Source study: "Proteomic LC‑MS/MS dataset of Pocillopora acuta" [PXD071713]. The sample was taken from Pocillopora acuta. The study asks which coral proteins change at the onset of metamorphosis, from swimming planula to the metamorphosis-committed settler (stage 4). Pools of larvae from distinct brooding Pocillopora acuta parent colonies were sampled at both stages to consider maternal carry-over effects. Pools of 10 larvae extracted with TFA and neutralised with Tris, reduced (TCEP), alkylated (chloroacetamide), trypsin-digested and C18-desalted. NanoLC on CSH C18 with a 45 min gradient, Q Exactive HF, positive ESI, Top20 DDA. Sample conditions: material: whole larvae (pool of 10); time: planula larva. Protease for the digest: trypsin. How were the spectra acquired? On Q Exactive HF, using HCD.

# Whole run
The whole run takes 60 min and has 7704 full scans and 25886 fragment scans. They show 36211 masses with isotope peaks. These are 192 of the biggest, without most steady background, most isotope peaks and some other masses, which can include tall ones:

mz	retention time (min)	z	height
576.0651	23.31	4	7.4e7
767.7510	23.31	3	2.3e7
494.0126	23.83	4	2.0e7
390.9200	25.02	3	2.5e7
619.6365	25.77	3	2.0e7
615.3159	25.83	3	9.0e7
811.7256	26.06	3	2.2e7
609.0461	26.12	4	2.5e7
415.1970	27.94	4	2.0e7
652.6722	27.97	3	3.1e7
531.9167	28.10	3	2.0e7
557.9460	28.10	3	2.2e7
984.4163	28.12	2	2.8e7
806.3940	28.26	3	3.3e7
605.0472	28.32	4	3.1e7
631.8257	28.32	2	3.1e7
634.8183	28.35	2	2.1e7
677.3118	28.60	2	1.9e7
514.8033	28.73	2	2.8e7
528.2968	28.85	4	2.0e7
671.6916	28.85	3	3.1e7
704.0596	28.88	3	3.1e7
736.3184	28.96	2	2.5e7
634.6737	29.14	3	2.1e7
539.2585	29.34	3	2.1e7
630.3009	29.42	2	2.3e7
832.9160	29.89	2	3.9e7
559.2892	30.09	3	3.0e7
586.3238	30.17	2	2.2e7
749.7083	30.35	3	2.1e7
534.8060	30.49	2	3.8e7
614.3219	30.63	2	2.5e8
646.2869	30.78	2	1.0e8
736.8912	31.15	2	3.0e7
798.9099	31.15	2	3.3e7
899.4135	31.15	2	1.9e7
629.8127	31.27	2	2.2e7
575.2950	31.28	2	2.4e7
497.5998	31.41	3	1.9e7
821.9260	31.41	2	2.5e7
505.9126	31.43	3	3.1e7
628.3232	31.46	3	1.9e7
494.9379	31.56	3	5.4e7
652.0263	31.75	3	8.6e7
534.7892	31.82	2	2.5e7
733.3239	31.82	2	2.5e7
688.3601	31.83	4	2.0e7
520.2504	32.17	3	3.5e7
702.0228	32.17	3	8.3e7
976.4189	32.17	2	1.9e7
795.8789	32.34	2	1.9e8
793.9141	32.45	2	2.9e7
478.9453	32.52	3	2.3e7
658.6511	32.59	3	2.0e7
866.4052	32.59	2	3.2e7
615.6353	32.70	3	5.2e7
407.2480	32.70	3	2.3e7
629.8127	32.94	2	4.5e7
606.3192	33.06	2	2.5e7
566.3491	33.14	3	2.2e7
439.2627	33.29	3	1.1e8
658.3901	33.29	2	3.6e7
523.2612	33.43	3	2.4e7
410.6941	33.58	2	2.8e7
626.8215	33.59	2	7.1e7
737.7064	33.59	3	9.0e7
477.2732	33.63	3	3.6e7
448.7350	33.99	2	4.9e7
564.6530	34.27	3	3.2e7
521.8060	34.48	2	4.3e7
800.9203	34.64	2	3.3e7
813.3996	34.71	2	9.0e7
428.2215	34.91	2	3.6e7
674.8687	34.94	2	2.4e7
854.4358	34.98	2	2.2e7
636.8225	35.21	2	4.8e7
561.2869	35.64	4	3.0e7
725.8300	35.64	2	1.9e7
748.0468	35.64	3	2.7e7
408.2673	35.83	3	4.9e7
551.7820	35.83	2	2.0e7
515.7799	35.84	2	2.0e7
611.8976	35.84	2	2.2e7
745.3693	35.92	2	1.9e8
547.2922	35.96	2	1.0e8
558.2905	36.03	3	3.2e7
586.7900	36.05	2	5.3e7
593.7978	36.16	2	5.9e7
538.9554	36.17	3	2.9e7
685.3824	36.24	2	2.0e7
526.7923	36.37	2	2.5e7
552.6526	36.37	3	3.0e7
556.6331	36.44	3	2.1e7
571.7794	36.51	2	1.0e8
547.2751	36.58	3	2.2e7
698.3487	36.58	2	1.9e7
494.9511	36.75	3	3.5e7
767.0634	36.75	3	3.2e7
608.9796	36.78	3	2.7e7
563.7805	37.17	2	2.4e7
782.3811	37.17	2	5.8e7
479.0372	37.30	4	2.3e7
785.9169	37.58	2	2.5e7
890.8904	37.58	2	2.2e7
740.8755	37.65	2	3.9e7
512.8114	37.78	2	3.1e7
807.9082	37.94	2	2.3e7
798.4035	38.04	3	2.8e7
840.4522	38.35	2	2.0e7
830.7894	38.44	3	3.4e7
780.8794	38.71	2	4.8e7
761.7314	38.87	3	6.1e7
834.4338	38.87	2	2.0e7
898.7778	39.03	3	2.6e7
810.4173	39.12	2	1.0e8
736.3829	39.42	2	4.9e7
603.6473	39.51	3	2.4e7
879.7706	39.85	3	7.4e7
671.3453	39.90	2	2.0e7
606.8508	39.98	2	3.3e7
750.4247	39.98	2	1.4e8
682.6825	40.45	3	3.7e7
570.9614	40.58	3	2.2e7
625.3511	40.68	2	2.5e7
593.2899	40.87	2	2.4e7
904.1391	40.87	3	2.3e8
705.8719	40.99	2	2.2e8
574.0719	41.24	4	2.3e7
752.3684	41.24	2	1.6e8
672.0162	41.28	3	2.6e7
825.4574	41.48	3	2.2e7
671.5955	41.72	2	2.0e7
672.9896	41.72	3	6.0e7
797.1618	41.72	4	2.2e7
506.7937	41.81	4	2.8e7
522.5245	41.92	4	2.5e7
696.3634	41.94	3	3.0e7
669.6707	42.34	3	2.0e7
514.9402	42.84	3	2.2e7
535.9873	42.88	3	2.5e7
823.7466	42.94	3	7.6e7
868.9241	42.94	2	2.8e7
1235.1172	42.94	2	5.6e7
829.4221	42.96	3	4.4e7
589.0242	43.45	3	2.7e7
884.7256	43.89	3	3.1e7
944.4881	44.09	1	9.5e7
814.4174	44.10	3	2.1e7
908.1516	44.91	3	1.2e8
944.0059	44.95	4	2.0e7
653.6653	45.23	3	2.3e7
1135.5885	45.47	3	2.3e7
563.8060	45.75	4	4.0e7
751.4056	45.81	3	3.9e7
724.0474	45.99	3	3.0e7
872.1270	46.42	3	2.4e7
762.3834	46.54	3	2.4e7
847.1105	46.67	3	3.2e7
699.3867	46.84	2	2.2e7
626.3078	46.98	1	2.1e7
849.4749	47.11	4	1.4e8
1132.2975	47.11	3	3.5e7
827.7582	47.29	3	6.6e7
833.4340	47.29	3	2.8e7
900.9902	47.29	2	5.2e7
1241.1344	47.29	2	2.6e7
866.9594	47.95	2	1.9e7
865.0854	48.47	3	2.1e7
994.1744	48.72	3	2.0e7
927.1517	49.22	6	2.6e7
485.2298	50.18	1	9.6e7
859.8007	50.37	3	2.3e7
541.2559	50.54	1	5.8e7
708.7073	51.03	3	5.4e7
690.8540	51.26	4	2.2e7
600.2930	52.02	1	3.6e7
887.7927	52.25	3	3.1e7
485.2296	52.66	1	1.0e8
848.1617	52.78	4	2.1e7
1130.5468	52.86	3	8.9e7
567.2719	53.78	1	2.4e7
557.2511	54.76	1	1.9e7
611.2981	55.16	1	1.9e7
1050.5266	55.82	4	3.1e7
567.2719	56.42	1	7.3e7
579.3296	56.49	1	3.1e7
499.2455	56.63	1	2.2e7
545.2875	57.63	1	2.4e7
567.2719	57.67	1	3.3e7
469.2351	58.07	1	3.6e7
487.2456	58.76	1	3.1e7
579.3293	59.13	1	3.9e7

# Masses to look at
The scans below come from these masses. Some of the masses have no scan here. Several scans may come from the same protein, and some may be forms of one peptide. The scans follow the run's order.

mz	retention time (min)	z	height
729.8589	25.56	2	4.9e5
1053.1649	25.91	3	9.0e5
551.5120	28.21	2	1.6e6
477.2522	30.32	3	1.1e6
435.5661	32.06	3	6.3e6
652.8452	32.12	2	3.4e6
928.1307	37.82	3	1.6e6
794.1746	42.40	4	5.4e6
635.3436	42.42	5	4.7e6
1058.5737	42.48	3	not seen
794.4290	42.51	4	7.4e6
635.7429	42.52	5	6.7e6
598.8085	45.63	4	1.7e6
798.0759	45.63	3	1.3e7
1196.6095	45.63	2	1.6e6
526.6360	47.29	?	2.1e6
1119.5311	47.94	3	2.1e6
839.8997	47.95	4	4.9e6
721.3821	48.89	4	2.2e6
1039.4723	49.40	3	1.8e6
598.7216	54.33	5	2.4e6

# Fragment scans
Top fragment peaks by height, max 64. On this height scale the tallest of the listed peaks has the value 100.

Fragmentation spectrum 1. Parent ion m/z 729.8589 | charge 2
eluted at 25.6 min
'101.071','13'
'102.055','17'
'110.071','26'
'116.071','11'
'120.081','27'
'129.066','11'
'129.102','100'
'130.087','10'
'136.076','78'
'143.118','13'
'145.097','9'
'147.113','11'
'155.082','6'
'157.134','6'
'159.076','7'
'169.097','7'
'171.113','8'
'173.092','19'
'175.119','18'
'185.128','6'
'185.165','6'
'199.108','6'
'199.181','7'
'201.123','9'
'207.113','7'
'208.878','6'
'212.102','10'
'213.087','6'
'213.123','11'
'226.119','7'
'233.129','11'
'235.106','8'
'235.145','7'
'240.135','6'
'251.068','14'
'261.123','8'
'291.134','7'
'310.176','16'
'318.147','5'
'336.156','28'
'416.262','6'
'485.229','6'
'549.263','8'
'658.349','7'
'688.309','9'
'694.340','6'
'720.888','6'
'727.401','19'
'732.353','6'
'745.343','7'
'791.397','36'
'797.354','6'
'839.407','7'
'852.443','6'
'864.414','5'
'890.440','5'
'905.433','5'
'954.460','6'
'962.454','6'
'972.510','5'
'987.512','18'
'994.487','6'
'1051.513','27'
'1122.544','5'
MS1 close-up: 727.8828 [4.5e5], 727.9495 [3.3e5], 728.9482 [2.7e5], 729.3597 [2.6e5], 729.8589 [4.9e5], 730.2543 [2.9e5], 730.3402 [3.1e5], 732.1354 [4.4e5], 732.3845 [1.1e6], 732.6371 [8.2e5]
Ions assigned: 129.102 y1-H2O | 136.076 immonium Y | 791.397 y7 | 336.156 b3 | 1051.513 y9 | 727.401 y7-CH4SO | 173.092 b2 | 987.512 y9-CH4SO | 102.055 immonium E | 147.113 y1 | 130.087 y1-NH3 | 145.097 a2 | 954.460 y8 | 694.340 y6 | 155.082 b2-H2O | 1122.544 y10 | 318.147 b3-H2O
Sequences that fit: {"TAYAPYPGEITM(ox)K picked at isotope +1": "90%", "TAYAPYP(ox)GEITMK picked at isotope +1": "5%"}
The doubt is over which residue is modified.
Protein: Uncharacterized protein (pdam_00012414, A0A3M6TZ40, Pocillopora damicornis)

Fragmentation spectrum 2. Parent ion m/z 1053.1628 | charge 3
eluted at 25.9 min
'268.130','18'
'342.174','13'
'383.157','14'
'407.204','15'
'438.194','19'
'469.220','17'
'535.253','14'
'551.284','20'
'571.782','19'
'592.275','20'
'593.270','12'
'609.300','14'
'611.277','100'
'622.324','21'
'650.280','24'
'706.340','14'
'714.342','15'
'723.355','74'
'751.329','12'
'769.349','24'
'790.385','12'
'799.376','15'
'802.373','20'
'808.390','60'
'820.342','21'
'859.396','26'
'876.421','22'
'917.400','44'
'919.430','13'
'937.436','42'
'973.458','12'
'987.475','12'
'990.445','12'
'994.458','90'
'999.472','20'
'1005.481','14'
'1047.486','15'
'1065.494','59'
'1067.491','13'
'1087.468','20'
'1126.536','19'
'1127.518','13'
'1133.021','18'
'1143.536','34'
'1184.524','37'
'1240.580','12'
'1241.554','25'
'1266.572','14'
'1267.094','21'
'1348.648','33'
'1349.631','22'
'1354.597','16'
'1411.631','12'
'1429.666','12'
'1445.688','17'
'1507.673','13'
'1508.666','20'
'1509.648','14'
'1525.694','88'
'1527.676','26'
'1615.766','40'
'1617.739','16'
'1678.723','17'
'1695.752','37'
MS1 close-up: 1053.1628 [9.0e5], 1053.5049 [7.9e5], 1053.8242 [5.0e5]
Ions assigned: none
Sequences that fit: not identified

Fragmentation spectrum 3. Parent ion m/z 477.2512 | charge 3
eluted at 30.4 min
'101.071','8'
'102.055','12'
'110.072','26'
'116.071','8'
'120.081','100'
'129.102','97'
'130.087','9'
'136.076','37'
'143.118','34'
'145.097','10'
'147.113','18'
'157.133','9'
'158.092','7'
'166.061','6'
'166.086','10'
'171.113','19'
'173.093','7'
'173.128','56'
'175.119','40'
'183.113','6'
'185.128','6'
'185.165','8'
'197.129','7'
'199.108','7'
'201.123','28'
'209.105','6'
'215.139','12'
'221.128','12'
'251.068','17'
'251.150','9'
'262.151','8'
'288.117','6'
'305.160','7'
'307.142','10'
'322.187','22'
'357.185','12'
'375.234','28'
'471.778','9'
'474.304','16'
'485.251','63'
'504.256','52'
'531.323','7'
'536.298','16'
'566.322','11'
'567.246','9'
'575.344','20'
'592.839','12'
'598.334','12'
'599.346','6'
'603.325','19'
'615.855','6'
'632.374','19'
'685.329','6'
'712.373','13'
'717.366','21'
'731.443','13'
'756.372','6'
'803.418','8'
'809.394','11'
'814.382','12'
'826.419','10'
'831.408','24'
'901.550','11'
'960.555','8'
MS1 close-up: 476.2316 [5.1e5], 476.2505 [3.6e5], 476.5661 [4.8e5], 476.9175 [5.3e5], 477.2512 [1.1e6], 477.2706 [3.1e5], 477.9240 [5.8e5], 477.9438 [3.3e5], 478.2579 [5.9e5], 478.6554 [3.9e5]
Ions assigned: 120.081 immonium F | 485.251 y3 | 504.256 b4 | 175.119 y1 | 136.076 immonium Y | 831.408 b7 | 322.187 y2 | 717.366 b6 | 603.325 b5 | 712.373 y5 | 357.185 b3 | 102.055 immonium E | 814.382 b7-NH3 | 598.334 y4 | 809.394 y6-NH3 | 826.419 y6 | 803.418 a7 | 158.092 y1-NH3 | 305.160 y2-NH3
Sequences that fit: {"REAFVNNIYFR picked at isotope +1": "99%"}
Protein: Uncharacterized protein (pdam_00012414, A0A3M6TZ40, Pocillopora damicornis)

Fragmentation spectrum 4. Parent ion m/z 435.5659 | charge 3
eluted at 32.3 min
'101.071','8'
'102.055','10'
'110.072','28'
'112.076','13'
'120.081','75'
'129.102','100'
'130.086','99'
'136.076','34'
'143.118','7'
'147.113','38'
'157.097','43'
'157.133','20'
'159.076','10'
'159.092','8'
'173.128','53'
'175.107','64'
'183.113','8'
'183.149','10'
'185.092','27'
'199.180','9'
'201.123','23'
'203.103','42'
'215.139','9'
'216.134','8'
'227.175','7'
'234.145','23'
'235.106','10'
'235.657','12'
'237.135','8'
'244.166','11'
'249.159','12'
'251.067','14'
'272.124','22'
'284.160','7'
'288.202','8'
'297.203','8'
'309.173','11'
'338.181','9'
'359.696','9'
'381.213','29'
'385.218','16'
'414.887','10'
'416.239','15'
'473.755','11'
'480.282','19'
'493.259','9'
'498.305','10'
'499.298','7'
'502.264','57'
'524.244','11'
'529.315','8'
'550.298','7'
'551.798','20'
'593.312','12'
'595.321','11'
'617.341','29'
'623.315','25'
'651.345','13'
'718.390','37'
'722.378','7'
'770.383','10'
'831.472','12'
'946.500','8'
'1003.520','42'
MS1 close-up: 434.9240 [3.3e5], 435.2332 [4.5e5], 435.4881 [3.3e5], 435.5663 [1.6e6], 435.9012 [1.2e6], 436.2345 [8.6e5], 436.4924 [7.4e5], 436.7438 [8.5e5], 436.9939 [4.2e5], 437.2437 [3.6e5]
Ions assigned: 129.102 y1-H2O | 130.086 y1-NH3 | 120.081 immonium F | 175.107 a2 | 502.264 y9++ | 173.128 int(TV-CO) | 157.097 int(VG) | 203.103 b2 | 1003.520 y9 | 147.113 y1 | 718.390 y6 | 381.213 y3 | 617.341 y5 | 110.072 immonium H | 185.092 b2-H2O | 234.145 y2 | 201.123 int(TV) | 272.124 int(VGD) | 551.798 y10++ | 480.282 y4 | 416.239 y7++ | 593.312 y11-H2O++ | 831.472 y7 | 473.755 y8++ | 309.173 y5++ | 235.106 int(FS) | 359.696 y6++ | 215.139 int(LT) | 493.259 y9-H2O++ | 338.181 int(THV) | 946.500 y8 | 183.113 int(TV-H2O) | 216.134 y2-H2O | 237.135 int(HV) | 284.160 b3-H2O
Sequences that fit: {"TTVGDLTHVFSK": "99%"}
Protein: RRM domain-containing protein (PMEA_00026167, A0AAU9VVU1, Pocillopora meandrina)

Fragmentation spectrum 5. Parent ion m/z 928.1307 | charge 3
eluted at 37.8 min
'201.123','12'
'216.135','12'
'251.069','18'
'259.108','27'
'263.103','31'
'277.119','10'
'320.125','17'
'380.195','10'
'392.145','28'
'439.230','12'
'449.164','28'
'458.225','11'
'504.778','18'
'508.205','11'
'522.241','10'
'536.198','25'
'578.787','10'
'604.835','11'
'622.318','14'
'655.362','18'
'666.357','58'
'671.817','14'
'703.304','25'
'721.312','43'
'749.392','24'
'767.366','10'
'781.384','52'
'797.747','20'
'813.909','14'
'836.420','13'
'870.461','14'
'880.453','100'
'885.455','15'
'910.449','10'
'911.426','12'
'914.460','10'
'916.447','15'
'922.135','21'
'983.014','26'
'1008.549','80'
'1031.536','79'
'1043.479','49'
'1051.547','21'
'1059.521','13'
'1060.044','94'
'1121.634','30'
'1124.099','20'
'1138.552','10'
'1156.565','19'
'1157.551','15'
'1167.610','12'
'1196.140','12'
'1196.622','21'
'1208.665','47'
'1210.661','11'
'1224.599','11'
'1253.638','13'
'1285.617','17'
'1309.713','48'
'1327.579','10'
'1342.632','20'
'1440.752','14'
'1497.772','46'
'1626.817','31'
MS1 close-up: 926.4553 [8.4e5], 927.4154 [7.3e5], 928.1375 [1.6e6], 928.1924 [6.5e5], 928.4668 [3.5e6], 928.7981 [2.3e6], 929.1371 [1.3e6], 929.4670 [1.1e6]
Ions assigned: 880.453 y7 | 1060.044 y19++ | 1008.549 y8 | 1031.536 y18++ | 666.357 y5 | 781.384 y6 | 1043.479 b10 | 1309.713 y11 | 1208.665 y10 | 1497.772 y13 | 721.312 b7 | 263.103 int(FD) | 1626.817 y14 | 1121.634 y9 | 449.164 b4 | 392.145 b3 | 259.108 b2-H2O | 983.014 y17++ | 703.304 b7-H2O | 536.198 b5 | 749.392 y13++ | 922.135 p-H2O+++ | 1124.099 y20++ | 797.747 y22+++ | 1342.632 b13 | 1156.565 b11 | 655.362 y11++ | 504.778 y8++ | 320.125 int(FDG) | 1285.617 b12 | 813.909 y14++ | 671.817 b13++ | 870.461 y15++ | 622.318 int(PPQIEG) | 1440.752 y12 | 1253.638 y23++ | 216.135 int(SK) | 1167.610 y21++ | 439.230 y3 | 201.123 int(SL) | 508.205 a5 | 604.835 y10++ | 1138.552 b11-H2O | 578.787 b11++ | 277.119 b2 | 380.195 int(GPPQ) | 522.241 b10++
Sequences that fit: {"(ac)-SFDGSKGPPQIEGMTSLKVDNLTYR": "99%"}
Protein: RRM domain-containing protein (PMEA_00026167, A0AAU9VVU1, Pocillopora meandrina)

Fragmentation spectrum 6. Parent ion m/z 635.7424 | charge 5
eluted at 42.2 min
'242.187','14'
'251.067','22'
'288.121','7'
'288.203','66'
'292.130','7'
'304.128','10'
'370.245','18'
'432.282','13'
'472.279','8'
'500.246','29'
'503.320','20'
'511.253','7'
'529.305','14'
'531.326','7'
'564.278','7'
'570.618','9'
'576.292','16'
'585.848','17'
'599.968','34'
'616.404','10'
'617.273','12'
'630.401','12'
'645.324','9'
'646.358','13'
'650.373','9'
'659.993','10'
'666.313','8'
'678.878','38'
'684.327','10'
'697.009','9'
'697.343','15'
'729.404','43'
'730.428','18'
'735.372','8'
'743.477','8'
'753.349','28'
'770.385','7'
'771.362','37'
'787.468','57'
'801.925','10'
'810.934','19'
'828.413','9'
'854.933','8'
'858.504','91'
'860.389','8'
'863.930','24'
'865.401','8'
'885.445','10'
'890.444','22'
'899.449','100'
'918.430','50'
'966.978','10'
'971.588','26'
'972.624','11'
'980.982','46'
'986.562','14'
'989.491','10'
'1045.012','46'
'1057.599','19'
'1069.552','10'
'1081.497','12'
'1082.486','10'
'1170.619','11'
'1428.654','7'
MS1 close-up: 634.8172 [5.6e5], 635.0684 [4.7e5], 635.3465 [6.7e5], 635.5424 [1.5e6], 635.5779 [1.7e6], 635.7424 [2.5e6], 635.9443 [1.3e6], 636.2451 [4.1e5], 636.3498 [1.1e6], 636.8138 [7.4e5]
Ions assigned: 899.449 b16++ | 858.504 y9 | 787.468 y8 | 980.982 b17++ | 1045.012 b18++ | 599.968 b16+++ | 971.588 y10 | 863.930 b15++ | 890.444 b16-H2O++ | 503.320 y5 | 370.245 b3 | 576.292 b15+++ | 697.343 b18+++ isotope | 242.187 b2 | 432.282 y4 | 616.404 y6 | 697.009 b18+++ | 828.413 b14++ | 854.933 b15-H2O++ | 292.130 int(YQ)
Sequences that fit: {"LKQPWKSEFTDHASAAYQILAGNLATAIK picked at isotope +2": "90%"}
Protein: Uncharacterized protein (pdam_00012414, A0A3M6TZ40, Pocillopora damicornis)

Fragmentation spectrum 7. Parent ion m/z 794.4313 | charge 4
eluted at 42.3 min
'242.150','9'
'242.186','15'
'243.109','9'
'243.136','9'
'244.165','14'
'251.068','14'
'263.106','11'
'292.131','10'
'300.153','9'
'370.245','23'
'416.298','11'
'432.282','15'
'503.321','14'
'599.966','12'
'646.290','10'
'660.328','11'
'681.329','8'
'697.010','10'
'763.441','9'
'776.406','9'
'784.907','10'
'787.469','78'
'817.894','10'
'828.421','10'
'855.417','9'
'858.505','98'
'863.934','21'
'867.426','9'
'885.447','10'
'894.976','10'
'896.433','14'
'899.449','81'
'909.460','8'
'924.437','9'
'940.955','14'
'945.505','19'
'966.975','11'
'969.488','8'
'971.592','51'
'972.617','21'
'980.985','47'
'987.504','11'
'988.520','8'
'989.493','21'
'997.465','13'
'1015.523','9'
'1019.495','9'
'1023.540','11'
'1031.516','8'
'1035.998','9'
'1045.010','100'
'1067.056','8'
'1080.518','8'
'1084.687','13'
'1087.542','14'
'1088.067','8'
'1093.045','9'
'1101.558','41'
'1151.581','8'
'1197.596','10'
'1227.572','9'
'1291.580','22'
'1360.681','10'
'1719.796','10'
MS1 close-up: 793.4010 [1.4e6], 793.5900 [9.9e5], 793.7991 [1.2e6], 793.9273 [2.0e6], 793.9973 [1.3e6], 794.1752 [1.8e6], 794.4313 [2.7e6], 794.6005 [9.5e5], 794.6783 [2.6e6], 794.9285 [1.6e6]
Ions assigned: 1045.010 b18++ | 858.505 y9 | 899.449 b16++ | 787.469 y8 | 971.592 y10 | 980.985 b17++ | 1101.558 b19++ | 370.245 b3 | 863.934 b15++ | 432.282 y4 | 242.186 b2 | 503.321 y5 | 1084.687 y11 | 599.966 b16+++ | 292.131 int(YQ) | 1360.681 b11 | 697.010 b18+++ | 828.421 b14++ | 784.907 b13++ | 855.417 b15-NH3++ | 1093.045 b19-NH3++ | 243.109 int(AGN) | 242.150 int(QI) | 1035.998 b18-H2O++
Sequences that fit: {"LKQPWKSEFTDHASAAYQILAGNLATAIK picked at isotope +2": "99%"}
Protein: Uncharacterized protein (pdam_00012414, A0A3M6TZ40, Pocillopora damicornis)

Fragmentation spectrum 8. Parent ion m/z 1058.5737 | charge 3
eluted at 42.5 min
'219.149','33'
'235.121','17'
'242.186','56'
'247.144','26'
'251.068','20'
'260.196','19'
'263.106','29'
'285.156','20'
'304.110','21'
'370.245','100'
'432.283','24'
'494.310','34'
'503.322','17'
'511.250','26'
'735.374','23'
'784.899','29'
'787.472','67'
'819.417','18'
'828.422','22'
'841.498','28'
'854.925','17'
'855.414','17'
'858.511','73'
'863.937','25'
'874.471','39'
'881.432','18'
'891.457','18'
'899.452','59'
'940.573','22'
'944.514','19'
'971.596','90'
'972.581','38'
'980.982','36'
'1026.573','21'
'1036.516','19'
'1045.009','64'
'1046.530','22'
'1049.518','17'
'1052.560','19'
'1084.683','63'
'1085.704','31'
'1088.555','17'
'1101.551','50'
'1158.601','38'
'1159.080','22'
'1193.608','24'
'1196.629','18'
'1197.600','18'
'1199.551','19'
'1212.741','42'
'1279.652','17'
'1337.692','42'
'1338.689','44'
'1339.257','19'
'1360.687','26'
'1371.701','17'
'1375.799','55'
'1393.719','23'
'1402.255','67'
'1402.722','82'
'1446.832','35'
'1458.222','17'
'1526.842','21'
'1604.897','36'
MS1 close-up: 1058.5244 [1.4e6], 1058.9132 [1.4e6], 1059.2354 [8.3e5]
Ions assigned: 370.245 b3 | 971.596 y10 | 858.511 y9 | 787.472 y8 | 1045.009 b18++ | 1084.683 y11 | 899.452 b16++ | 242.186 b2 | 1375.799 y13 | 1101.551 b19++ | 1212.741 y12 | 980.982 b17++ | 1604.897 y16 | 1446.832 y14 | 784.899 b13++ | 1360.687 b11 | 863.937 b15++ | 432.283 y4 | 1193.608 b21++ | 1393.719 y26-NH3++ | 828.422 b14++ | 285.156 int(GNL) | 1036.516 b18-NH3++ | 260.196 y2 | 1052.560 p-NH3+++ | 819.417 b14-H2O++ | 1196.629 y23++ | 854.925 b15-H2O++ | 503.322 y5 | 855.414 b15-NH3++ | 1088.555 y21++
Sequences that fit: {"LKQPWKSEFTDHASAAYQILAGNLATAIK picked at isotope +1": "90%"}
Protein: Uncharacterized protein (pdam_00012414, A0A3M6TZ40, Pocillopora damicornis)

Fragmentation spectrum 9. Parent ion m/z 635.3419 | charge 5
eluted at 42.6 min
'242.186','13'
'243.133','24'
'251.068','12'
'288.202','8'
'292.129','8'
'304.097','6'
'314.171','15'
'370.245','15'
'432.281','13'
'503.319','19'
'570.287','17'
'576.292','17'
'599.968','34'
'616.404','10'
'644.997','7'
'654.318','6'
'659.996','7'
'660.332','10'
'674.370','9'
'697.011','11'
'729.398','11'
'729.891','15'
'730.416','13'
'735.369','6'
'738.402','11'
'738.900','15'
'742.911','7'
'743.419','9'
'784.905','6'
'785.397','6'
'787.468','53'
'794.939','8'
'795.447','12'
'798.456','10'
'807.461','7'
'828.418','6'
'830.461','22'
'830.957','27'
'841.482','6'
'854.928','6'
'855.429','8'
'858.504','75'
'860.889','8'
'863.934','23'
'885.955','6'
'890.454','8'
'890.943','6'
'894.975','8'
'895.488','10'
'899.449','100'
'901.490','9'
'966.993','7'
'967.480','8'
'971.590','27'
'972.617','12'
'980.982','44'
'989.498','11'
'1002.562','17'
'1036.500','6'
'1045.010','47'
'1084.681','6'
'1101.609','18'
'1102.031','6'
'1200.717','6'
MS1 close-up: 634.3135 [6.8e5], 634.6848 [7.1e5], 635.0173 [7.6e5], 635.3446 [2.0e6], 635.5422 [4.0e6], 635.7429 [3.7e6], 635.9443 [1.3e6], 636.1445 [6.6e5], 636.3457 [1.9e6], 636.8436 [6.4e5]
Ions assigned: 899.449 b16++ | 858.504 y9 | 787.468 y8 | 1045.010 b18++ | 980.982 b17++ | 599.968 b16+++ | 971.590 y10 | 863.934 b15++ | 503.319 y5 | 576.292 b15+++ | 370.245 b3 | 242.186 b2 | 432.281 y4 | 697.011 b18+++ | 616.404 y6 | 292.129 int(YQ) | 855.429 b15-H2O++ isotope | 890.454 b16-H2O++ | 890.943 b16-NH3++ | 654.318 b17+++ | 784.905 b13++ | 841.482 y9-NH3 | 854.928 b15-H2O++ | 1036.500 b18-NH3++ | 828.418 b14++ | 1084.681 y11
Sequences that fit: {"LKQPWKSEFTDHASAAYQILAGNLATAIK": "99%"}
Protein: Uncharacterized protein (pdam_00012414, A0A3M6TZ40, Pocillopora damicornis)

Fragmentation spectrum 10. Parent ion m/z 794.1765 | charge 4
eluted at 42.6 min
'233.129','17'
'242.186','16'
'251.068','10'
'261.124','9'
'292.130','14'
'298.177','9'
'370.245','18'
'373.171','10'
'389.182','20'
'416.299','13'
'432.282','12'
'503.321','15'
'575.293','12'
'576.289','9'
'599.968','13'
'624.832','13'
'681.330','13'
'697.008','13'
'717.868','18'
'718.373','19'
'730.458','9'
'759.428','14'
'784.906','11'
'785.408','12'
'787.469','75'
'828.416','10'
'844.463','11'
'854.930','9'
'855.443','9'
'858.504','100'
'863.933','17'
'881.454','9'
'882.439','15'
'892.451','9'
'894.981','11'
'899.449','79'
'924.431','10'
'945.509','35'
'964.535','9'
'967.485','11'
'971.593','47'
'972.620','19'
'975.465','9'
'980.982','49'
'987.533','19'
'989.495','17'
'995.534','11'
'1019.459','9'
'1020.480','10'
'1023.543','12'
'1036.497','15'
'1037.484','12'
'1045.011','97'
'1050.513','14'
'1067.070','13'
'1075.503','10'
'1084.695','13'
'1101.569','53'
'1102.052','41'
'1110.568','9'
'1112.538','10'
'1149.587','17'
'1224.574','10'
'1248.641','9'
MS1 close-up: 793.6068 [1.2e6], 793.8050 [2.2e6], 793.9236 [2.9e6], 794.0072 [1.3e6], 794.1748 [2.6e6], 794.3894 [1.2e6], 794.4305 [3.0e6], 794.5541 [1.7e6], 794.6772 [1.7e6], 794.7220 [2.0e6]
Ions assigned: 858.504 y9 | 1045.011 b18++ | 899.449 b16++ | 787.469 y8 | 980.982 b17++ | 971.593 y10 | 370.245 b3 | 1149.587 b20-NH3++ | 863.933 b15++ | 242.186 b2 | 1036.497 b18-NH3++ | 503.321 y5 | 292.130 int(YQ) | 697.008 b18+++ | 599.968 b16+++ | 432.282 y4 | 785.408 b13++ isotope | 784.906 b13++ | 828.416 b14++ | 576.289 b15+++ | 854.930 b15-H2O++
Sequences that fit: {"LKQPWKSEFTDHASAAYQILAGNLATAIK picked at isotope +1": "99%"}
Protein: Uncharacterized protein (pdam_00012414, A0A3M6TZ40, Pocillopora damicornis)

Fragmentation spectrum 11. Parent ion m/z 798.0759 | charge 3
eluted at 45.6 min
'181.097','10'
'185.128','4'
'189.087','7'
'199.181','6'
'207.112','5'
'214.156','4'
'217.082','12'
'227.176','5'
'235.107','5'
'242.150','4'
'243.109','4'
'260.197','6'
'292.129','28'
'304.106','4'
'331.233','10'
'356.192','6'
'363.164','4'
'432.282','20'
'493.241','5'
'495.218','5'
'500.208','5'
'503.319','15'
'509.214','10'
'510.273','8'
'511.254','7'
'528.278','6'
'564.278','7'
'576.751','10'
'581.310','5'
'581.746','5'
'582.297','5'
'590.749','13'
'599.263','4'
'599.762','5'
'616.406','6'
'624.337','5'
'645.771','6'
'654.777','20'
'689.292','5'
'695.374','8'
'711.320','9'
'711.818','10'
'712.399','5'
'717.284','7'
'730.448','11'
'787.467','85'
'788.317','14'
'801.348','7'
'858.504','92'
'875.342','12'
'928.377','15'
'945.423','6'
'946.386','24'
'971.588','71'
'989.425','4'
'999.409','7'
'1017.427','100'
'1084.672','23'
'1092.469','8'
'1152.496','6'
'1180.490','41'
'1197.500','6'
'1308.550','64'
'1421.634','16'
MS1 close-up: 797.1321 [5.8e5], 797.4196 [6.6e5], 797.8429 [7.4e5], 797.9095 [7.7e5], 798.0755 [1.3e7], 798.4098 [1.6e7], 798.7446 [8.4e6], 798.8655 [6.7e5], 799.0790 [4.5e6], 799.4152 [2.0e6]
Compared with scan 9, the neutral mass is about 780.47 Da lighter. Recurring here: that scan's y4, y5, y6, y8, y9, y10 and y11. Moved by the same mass, divided by the ion's charge: scan 9's b16++ to 509.214 (b10++ here), b17++ to 590.749 (b11++ here), b18++ to 654.777 (b12++ here).
Ions assigned: 1017.427 b10 | 858.504 y9 | 787.467 y8 | 971.588 y10 | 1308.550 b12 | 1180.490 b11 | 292.129 int(YQ) | 946.386 b9 | 1084.672 y11 | 654.777 b12++ | 432.282 y4 | 1421.634 b13 | 503.319 y5 | 928.377 b9-H2O | 788.317 b7 | 590.749 b11++ | 217.082 b2 | 730.448 y7 | 509.214 b10++ | 711.818 b13++ isotope | 331.233 y3 | 711.320 b13++ | 717.284 b6 | 189.087 a2 | 999.409 b10-H2O | 199.181 int(IL-CO) | 260.197 y2 | 616.406 y6 | 1152.496 a11 | 356.192 int(LAGN) | 645.771 b12-H2O++ | 500.208 b10-H2O++ | 235.107 int(AY) | 581.746 b11-H2O++ | 689.292 a6 | 227.176 int(IL) | 207.112 int(AY-CO) | 242.150 int(QI) | 363.164 int(AYQ) | 185.128 int(LA) | 214.156 int(QI-CO) | 243.109 int(AGN)
Sequences that fit: {"SEFTDHASAAYQILAGNLATAIK": "99%"}
Protein: Uncharacterized protein (pdam_00012414, A0A3M6TZ40, Pocillopora damicornis)

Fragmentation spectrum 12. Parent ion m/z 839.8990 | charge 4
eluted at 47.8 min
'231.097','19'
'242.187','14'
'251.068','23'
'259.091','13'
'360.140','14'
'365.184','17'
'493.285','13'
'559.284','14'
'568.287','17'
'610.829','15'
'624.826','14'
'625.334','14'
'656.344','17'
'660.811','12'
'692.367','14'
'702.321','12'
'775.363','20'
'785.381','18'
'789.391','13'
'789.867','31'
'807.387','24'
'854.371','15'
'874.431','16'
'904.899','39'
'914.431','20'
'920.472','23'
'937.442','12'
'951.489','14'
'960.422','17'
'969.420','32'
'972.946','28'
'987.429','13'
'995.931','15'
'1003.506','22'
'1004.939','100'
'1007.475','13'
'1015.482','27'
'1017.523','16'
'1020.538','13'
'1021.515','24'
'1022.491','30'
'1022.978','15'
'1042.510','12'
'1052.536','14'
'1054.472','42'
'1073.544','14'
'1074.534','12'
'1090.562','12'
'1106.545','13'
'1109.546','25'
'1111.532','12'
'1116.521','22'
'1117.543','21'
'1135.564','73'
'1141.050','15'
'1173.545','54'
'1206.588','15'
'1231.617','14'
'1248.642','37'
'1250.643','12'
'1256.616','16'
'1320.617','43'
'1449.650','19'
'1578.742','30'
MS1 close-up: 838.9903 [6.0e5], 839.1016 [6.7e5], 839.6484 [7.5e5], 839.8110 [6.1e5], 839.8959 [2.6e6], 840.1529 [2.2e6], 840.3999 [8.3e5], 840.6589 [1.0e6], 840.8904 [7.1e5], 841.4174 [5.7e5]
Ions assigned: 1004.939 y17++ | 1135.564 b10 | 1173.545 y10 | 1320.617 y11 | 1054.472 y18++ | 904.899 y15++ | 1248.642 b11 | 969.420 y16++ | 972.946 y17-CH4SO++ | 1015.482 y8 | 1109.546 y10-CH4SO | 807.387 b7 | 1021.515 b9 | 920.472 b8 | 1003.506 b9-H2O | 1116.521 y9 | 1117.543 b10-H2O | 914.431 y7 | 1449.650 y12 | 231.097 int(ET) | 785.381 y6 | 656.344 y5 | 568.287 b10++ | 960.422 y16-H2O++ | 365.184 y3 | 1256.616 y11-CH4SO | 995.931 y17-H2O++ | 854.371 y14++ | 242.187 b2 | 559.284 b10-H2O++ | 624.826 b11++ | 1231.617 b11-NH3 | 360.140 int(ETE) | 692.367 b6 | 493.285 y4 | 259.091 int(EE) | 1111.532 b20-H2O++ | 660.811 y11++
Sequences that fit: {"LKTAYDDLTNLVAETEEEFGTTEEYKM(ox)AK picked at isotope +1": "99%"}
Protein: Tubulin-specific chaperone A (pdam_00004743, A0A3M6UEM3, Pocillopora damicornis)

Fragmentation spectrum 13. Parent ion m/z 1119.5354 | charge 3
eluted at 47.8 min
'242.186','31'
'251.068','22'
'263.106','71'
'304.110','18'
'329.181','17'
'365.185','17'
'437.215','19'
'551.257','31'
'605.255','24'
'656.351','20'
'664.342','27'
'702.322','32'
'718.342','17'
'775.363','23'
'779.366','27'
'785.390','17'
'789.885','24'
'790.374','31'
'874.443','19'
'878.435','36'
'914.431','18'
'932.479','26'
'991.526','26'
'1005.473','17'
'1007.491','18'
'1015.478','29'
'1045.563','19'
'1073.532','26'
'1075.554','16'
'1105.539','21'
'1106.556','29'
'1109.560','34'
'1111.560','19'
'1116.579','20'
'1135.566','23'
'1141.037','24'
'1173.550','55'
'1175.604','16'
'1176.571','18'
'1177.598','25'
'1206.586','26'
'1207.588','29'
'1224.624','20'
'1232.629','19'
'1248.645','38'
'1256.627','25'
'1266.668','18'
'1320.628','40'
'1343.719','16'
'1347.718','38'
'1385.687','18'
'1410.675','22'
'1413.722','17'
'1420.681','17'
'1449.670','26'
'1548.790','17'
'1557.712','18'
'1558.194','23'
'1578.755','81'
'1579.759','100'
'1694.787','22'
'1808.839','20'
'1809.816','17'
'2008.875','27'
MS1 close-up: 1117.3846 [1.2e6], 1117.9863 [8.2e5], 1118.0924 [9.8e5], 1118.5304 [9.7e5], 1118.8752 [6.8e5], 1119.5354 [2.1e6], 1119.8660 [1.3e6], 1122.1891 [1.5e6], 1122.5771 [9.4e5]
Ions assigned: 1173.550 y10 | 1320.628 y11 | 1347.718 b12 | 1248.645 b11 | 790.374 b7-NH3 | 242.186 b2 | 1015.478 y8 | 2008.875 y17 | 1449.670 y12 | 1256.627 y11-CH4SO | 1135.566 b10 | 656.351 y5 | 914.431 y7 | 1557.712 y27++ | 329.181 int(LTN) | 365.185 y3 | 785.390 y6
Sequences that fit: {"LKTAYDDLTNLVAETEEEFGTTEEYKM(ox)AK picked at isotope +1": "90%"}
Protein: Tubulin-specific chaperone A (pdam_00004743, A0A3M6UEM3, Pocillopora damicornis)

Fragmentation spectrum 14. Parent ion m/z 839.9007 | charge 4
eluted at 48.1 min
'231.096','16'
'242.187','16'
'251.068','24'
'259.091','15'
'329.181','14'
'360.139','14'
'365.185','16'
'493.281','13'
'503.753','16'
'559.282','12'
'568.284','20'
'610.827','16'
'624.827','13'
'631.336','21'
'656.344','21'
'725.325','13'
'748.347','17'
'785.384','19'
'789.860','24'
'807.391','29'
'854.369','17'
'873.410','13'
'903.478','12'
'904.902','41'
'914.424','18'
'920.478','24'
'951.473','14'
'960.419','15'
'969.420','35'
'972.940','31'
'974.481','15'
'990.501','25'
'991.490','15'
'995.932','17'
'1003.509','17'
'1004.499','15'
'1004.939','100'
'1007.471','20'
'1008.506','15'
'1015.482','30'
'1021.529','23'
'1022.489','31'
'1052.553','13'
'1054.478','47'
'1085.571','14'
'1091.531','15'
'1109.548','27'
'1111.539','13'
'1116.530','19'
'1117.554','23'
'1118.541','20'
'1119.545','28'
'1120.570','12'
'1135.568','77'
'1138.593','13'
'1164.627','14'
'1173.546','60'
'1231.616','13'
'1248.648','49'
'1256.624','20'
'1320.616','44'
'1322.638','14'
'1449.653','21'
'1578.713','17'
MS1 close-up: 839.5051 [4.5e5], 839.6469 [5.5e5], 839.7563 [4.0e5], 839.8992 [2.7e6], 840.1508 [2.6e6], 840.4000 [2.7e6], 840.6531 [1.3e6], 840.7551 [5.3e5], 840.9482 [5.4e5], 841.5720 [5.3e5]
Ions assigned: 1004.939 y17++ | 1135.568 b10 | 1173.546 y10 | 1248.648 b11 | 1054.478 y18++ | 1320.616 y11 | 904.902 y15++ | 969.420 y16++ | 972.940 y17-CH4SO++ | 1015.482 y8 | 807.391 b7 | 1119.545 b10-NH3 isotope | 1109.548 y10-CH4SO | 789.860 y13++ | 920.478 b8 | 1117.554 b10-H2O | 1021.529 b9 | 1449.653 y12 | 656.344 y5 | 1256.624 y11-CH4SO | 1118.541 b10-NH3 | 568.284 b10++ | 785.384 y6 | 1116.530 y9 | 914.424 y7 | 1003.509 b9-H2O | 995.932 y17-H2O++ | 854.369 y14++ | 1578.713 y13 | 365.185 y3 | 242.187 b2 | 231.096 int(ET) | 960.419 y16-H2O++ | 259.091 int(EE) | 1004.499 b9-NH3 | 360.139 int(ETE) | 329.181 int(LTN) | 493.281 y4 | 624.827 b11++ | 725.325 y12++ | 1231.616 b11-NH3 | 1111.539 b20-H2O++ | 559.282 b10-H2O++
Sequences that fit: {"LKTAYDDLTNLVAETEEEFGTTEEYKM(ox)AK picked at isotope +1": "99%"}
Protein: Tubulin-specific chaperone A (pdam_00004743, A0A3M6UEM3, Pocillopora damicornis)

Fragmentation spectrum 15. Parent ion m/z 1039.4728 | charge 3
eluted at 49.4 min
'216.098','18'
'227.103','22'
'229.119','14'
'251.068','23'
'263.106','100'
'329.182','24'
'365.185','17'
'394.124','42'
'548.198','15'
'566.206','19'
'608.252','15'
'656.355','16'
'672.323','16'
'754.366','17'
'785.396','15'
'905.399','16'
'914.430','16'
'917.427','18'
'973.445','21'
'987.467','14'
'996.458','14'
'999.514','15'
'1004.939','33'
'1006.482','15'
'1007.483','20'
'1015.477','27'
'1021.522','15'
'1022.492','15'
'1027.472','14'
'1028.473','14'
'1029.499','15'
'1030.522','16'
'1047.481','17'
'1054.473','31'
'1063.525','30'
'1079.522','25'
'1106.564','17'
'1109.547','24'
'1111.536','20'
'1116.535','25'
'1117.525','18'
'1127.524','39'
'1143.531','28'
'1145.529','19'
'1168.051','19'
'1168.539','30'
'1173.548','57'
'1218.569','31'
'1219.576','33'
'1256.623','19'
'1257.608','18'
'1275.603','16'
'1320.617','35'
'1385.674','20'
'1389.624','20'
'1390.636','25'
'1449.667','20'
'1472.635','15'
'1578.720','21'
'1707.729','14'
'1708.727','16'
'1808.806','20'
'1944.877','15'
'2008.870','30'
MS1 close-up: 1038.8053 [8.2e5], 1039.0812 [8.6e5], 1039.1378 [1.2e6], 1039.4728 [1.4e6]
Ions assigned: 1173.548 y10 | 394.124 int(YDD) | 1320.617 y11 | 1004.939 y17++ | 1054.473 y18++ | 1218.569 y21++ | 2008.870 y17 | 1015.477 y8 | 1116.535 y9 | 1390.636 b13-NH3 | 1109.547 y10-CH4SO | 329.182 int(LTN) | 1578.720 y13 | 1007.483 b9 | 1449.667 y12 | 1808.806 y15 | 566.206 b5 | 1256.623 y11-CH4SO | 1168.051 y20++ | 365.185 y3 | 1708.727 y14 isotope | 656.355 y5 | 914.430 y7 | 1944.877 y17-CH4SO | 548.198 b5-H2O | 785.396 y6 | 1707.729 y14
Sequences that fit: {"TAYDDLTNLVAETEEEFGTTEEYKM(ox)AK picked at isotope +2": "95%"}
Protein: Tubulin-specific chaperone A (pdam_00004743, A0A3M6UEM3, Pocillopora damicornis)

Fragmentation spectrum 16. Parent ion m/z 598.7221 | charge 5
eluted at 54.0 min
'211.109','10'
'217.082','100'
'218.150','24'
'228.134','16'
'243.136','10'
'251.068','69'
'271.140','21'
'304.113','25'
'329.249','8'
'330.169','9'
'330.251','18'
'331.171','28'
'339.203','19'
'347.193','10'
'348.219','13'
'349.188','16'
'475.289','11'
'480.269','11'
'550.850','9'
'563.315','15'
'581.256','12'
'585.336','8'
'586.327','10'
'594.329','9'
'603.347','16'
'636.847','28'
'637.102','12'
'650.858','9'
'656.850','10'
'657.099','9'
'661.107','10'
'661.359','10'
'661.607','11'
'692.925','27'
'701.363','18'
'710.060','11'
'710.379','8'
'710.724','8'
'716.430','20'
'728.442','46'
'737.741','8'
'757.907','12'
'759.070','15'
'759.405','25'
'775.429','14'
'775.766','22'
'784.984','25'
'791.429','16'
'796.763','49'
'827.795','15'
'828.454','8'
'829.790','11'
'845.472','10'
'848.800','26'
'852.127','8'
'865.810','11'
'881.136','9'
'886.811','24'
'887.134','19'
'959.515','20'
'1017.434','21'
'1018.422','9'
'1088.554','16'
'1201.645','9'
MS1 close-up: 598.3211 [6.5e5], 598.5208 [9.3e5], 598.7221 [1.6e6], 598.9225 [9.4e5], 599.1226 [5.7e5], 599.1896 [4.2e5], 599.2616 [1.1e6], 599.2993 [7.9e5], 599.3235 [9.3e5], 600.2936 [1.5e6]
Ions assigned: 217.082 b2 | 728.442 y14++ | 692.925 y13++ | 784.984 y15++ | 1017.434 b10 | 887.134 b26+++ | 550.850 y10++
Sequences that fit: {"SEFTDHASAAYQILAGNLATAIKTALRR": "90%"}
Protein: Uncharacterized protein (pdam_00012414, A0A3M6TZ40, Pocillopora damicornis)

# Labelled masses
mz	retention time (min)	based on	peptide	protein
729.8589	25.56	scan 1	TAYAPYPGEITM(ox)K picked at isotope +1 (site uncertain)	Uncharacterized protein (A0A3M6TZ40)
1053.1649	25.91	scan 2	unlabelled	-
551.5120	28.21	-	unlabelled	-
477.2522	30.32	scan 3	REAFVNNIYFR picked at isotope +1	Uncharacterized protein (A0A3M6TZ40)
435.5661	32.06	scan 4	TTVGDLTHVFSK	RRM domain-containing protein (A0AAU9VVU1)
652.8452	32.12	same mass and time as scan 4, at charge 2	TTVGDLTHVFSK	RRM domain-containing protein (A0AAU9VVU1)
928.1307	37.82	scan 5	(ac)-SFDGSKGPPQIEGMTSLKVDNLTYR	RRM domain-containing protein (A0AAU9VVU1)
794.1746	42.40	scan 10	LKQPWKSEFTDHASAAYQILAGNLATAIK picked at isotope +1	Uncharacterized protein (A0A3M6TZ40)
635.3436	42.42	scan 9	LKQPWKSEFTDHASAAYQILAGNLATAIK	Uncharacterized protein (A0A3M6TZ40)
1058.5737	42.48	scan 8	LKQPWKSEFTDHASAAYQILAGNLATAIK picked at isotope +1	Uncharacterized protein (A0A3M6TZ40)
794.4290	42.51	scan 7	LKQPWKSEFTDHASAAYQILAGNLATAIK picked at isotope +2	Uncharacterized protein (A0A3M6TZ40)
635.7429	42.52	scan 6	LKQPWKSEFTDHASAAYQILAGNLATAIK picked at isotope +2	Uncharacterized protein (A0A3M6TZ40)
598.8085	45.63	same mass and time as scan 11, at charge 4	SEFTDHASAAYQILAGNLATAIK	Uncharacterized protein (A0A3M6TZ40)
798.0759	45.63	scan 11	SEFTDHASAAYQILAGNLATAIK	Uncharacterized protein (A0A3M6TZ40)
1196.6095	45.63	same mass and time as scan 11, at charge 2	SEFTDHASAAYQILAGNLATAIK	Uncharacterized protein (A0A3M6TZ40)
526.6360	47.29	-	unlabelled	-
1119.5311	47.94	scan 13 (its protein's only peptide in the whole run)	LKTAYDDLTNLVAETEEEFGTTEEYKM(ox)AK picked at isotope +1	Tubulin-specific chaperone A (A0A3M6UEM3) (rests on one peptide)
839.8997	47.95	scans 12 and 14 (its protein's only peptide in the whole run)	LKTAYDDLTNLVAETEEEFGTTEEYKM(ox)AK picked at isotope +1	Tubulin-specific chaperone A (A0A3M6UEM3) (rests on one peptide)
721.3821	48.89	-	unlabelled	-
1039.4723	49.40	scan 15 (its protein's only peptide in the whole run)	TAYDDLTNLVAETEEEFGTTEEYKM(ox)AK picked at isotope +2	Tubulin-specific chaperone A (A0A3M6UEM3) (rests on one peptide)
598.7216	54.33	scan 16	SEFTDHASAAYQILAGNLATAIKTALRR	Uncharacterized protein (A0A3M6TZ40)

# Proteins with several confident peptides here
- Scans 1, 3, 6, 7, 8, 9, 10, 11 and 16: 5 peptides of Uncharacterized protein (pdam_00012414, A0A3M6TZ40, Pocillopora damicornis). These scans cover residues 125-181 of its 254 residues.
- Scans 4 and 5: 2 peptides of RRM domain-containing protein (PMEA_00026167, A0AAU9VVU1, Pocillopora meandrina). These scans cover residues 2-38 of its 260 residues.
- Scans 12, 13, 14 and 15: 2 peptides of Tubulin-specific chaperone A (pdam_00004743, A0A3M6UEM3, Pocillopora damicornis). These scans cover residues 73-101 of its 111 residues.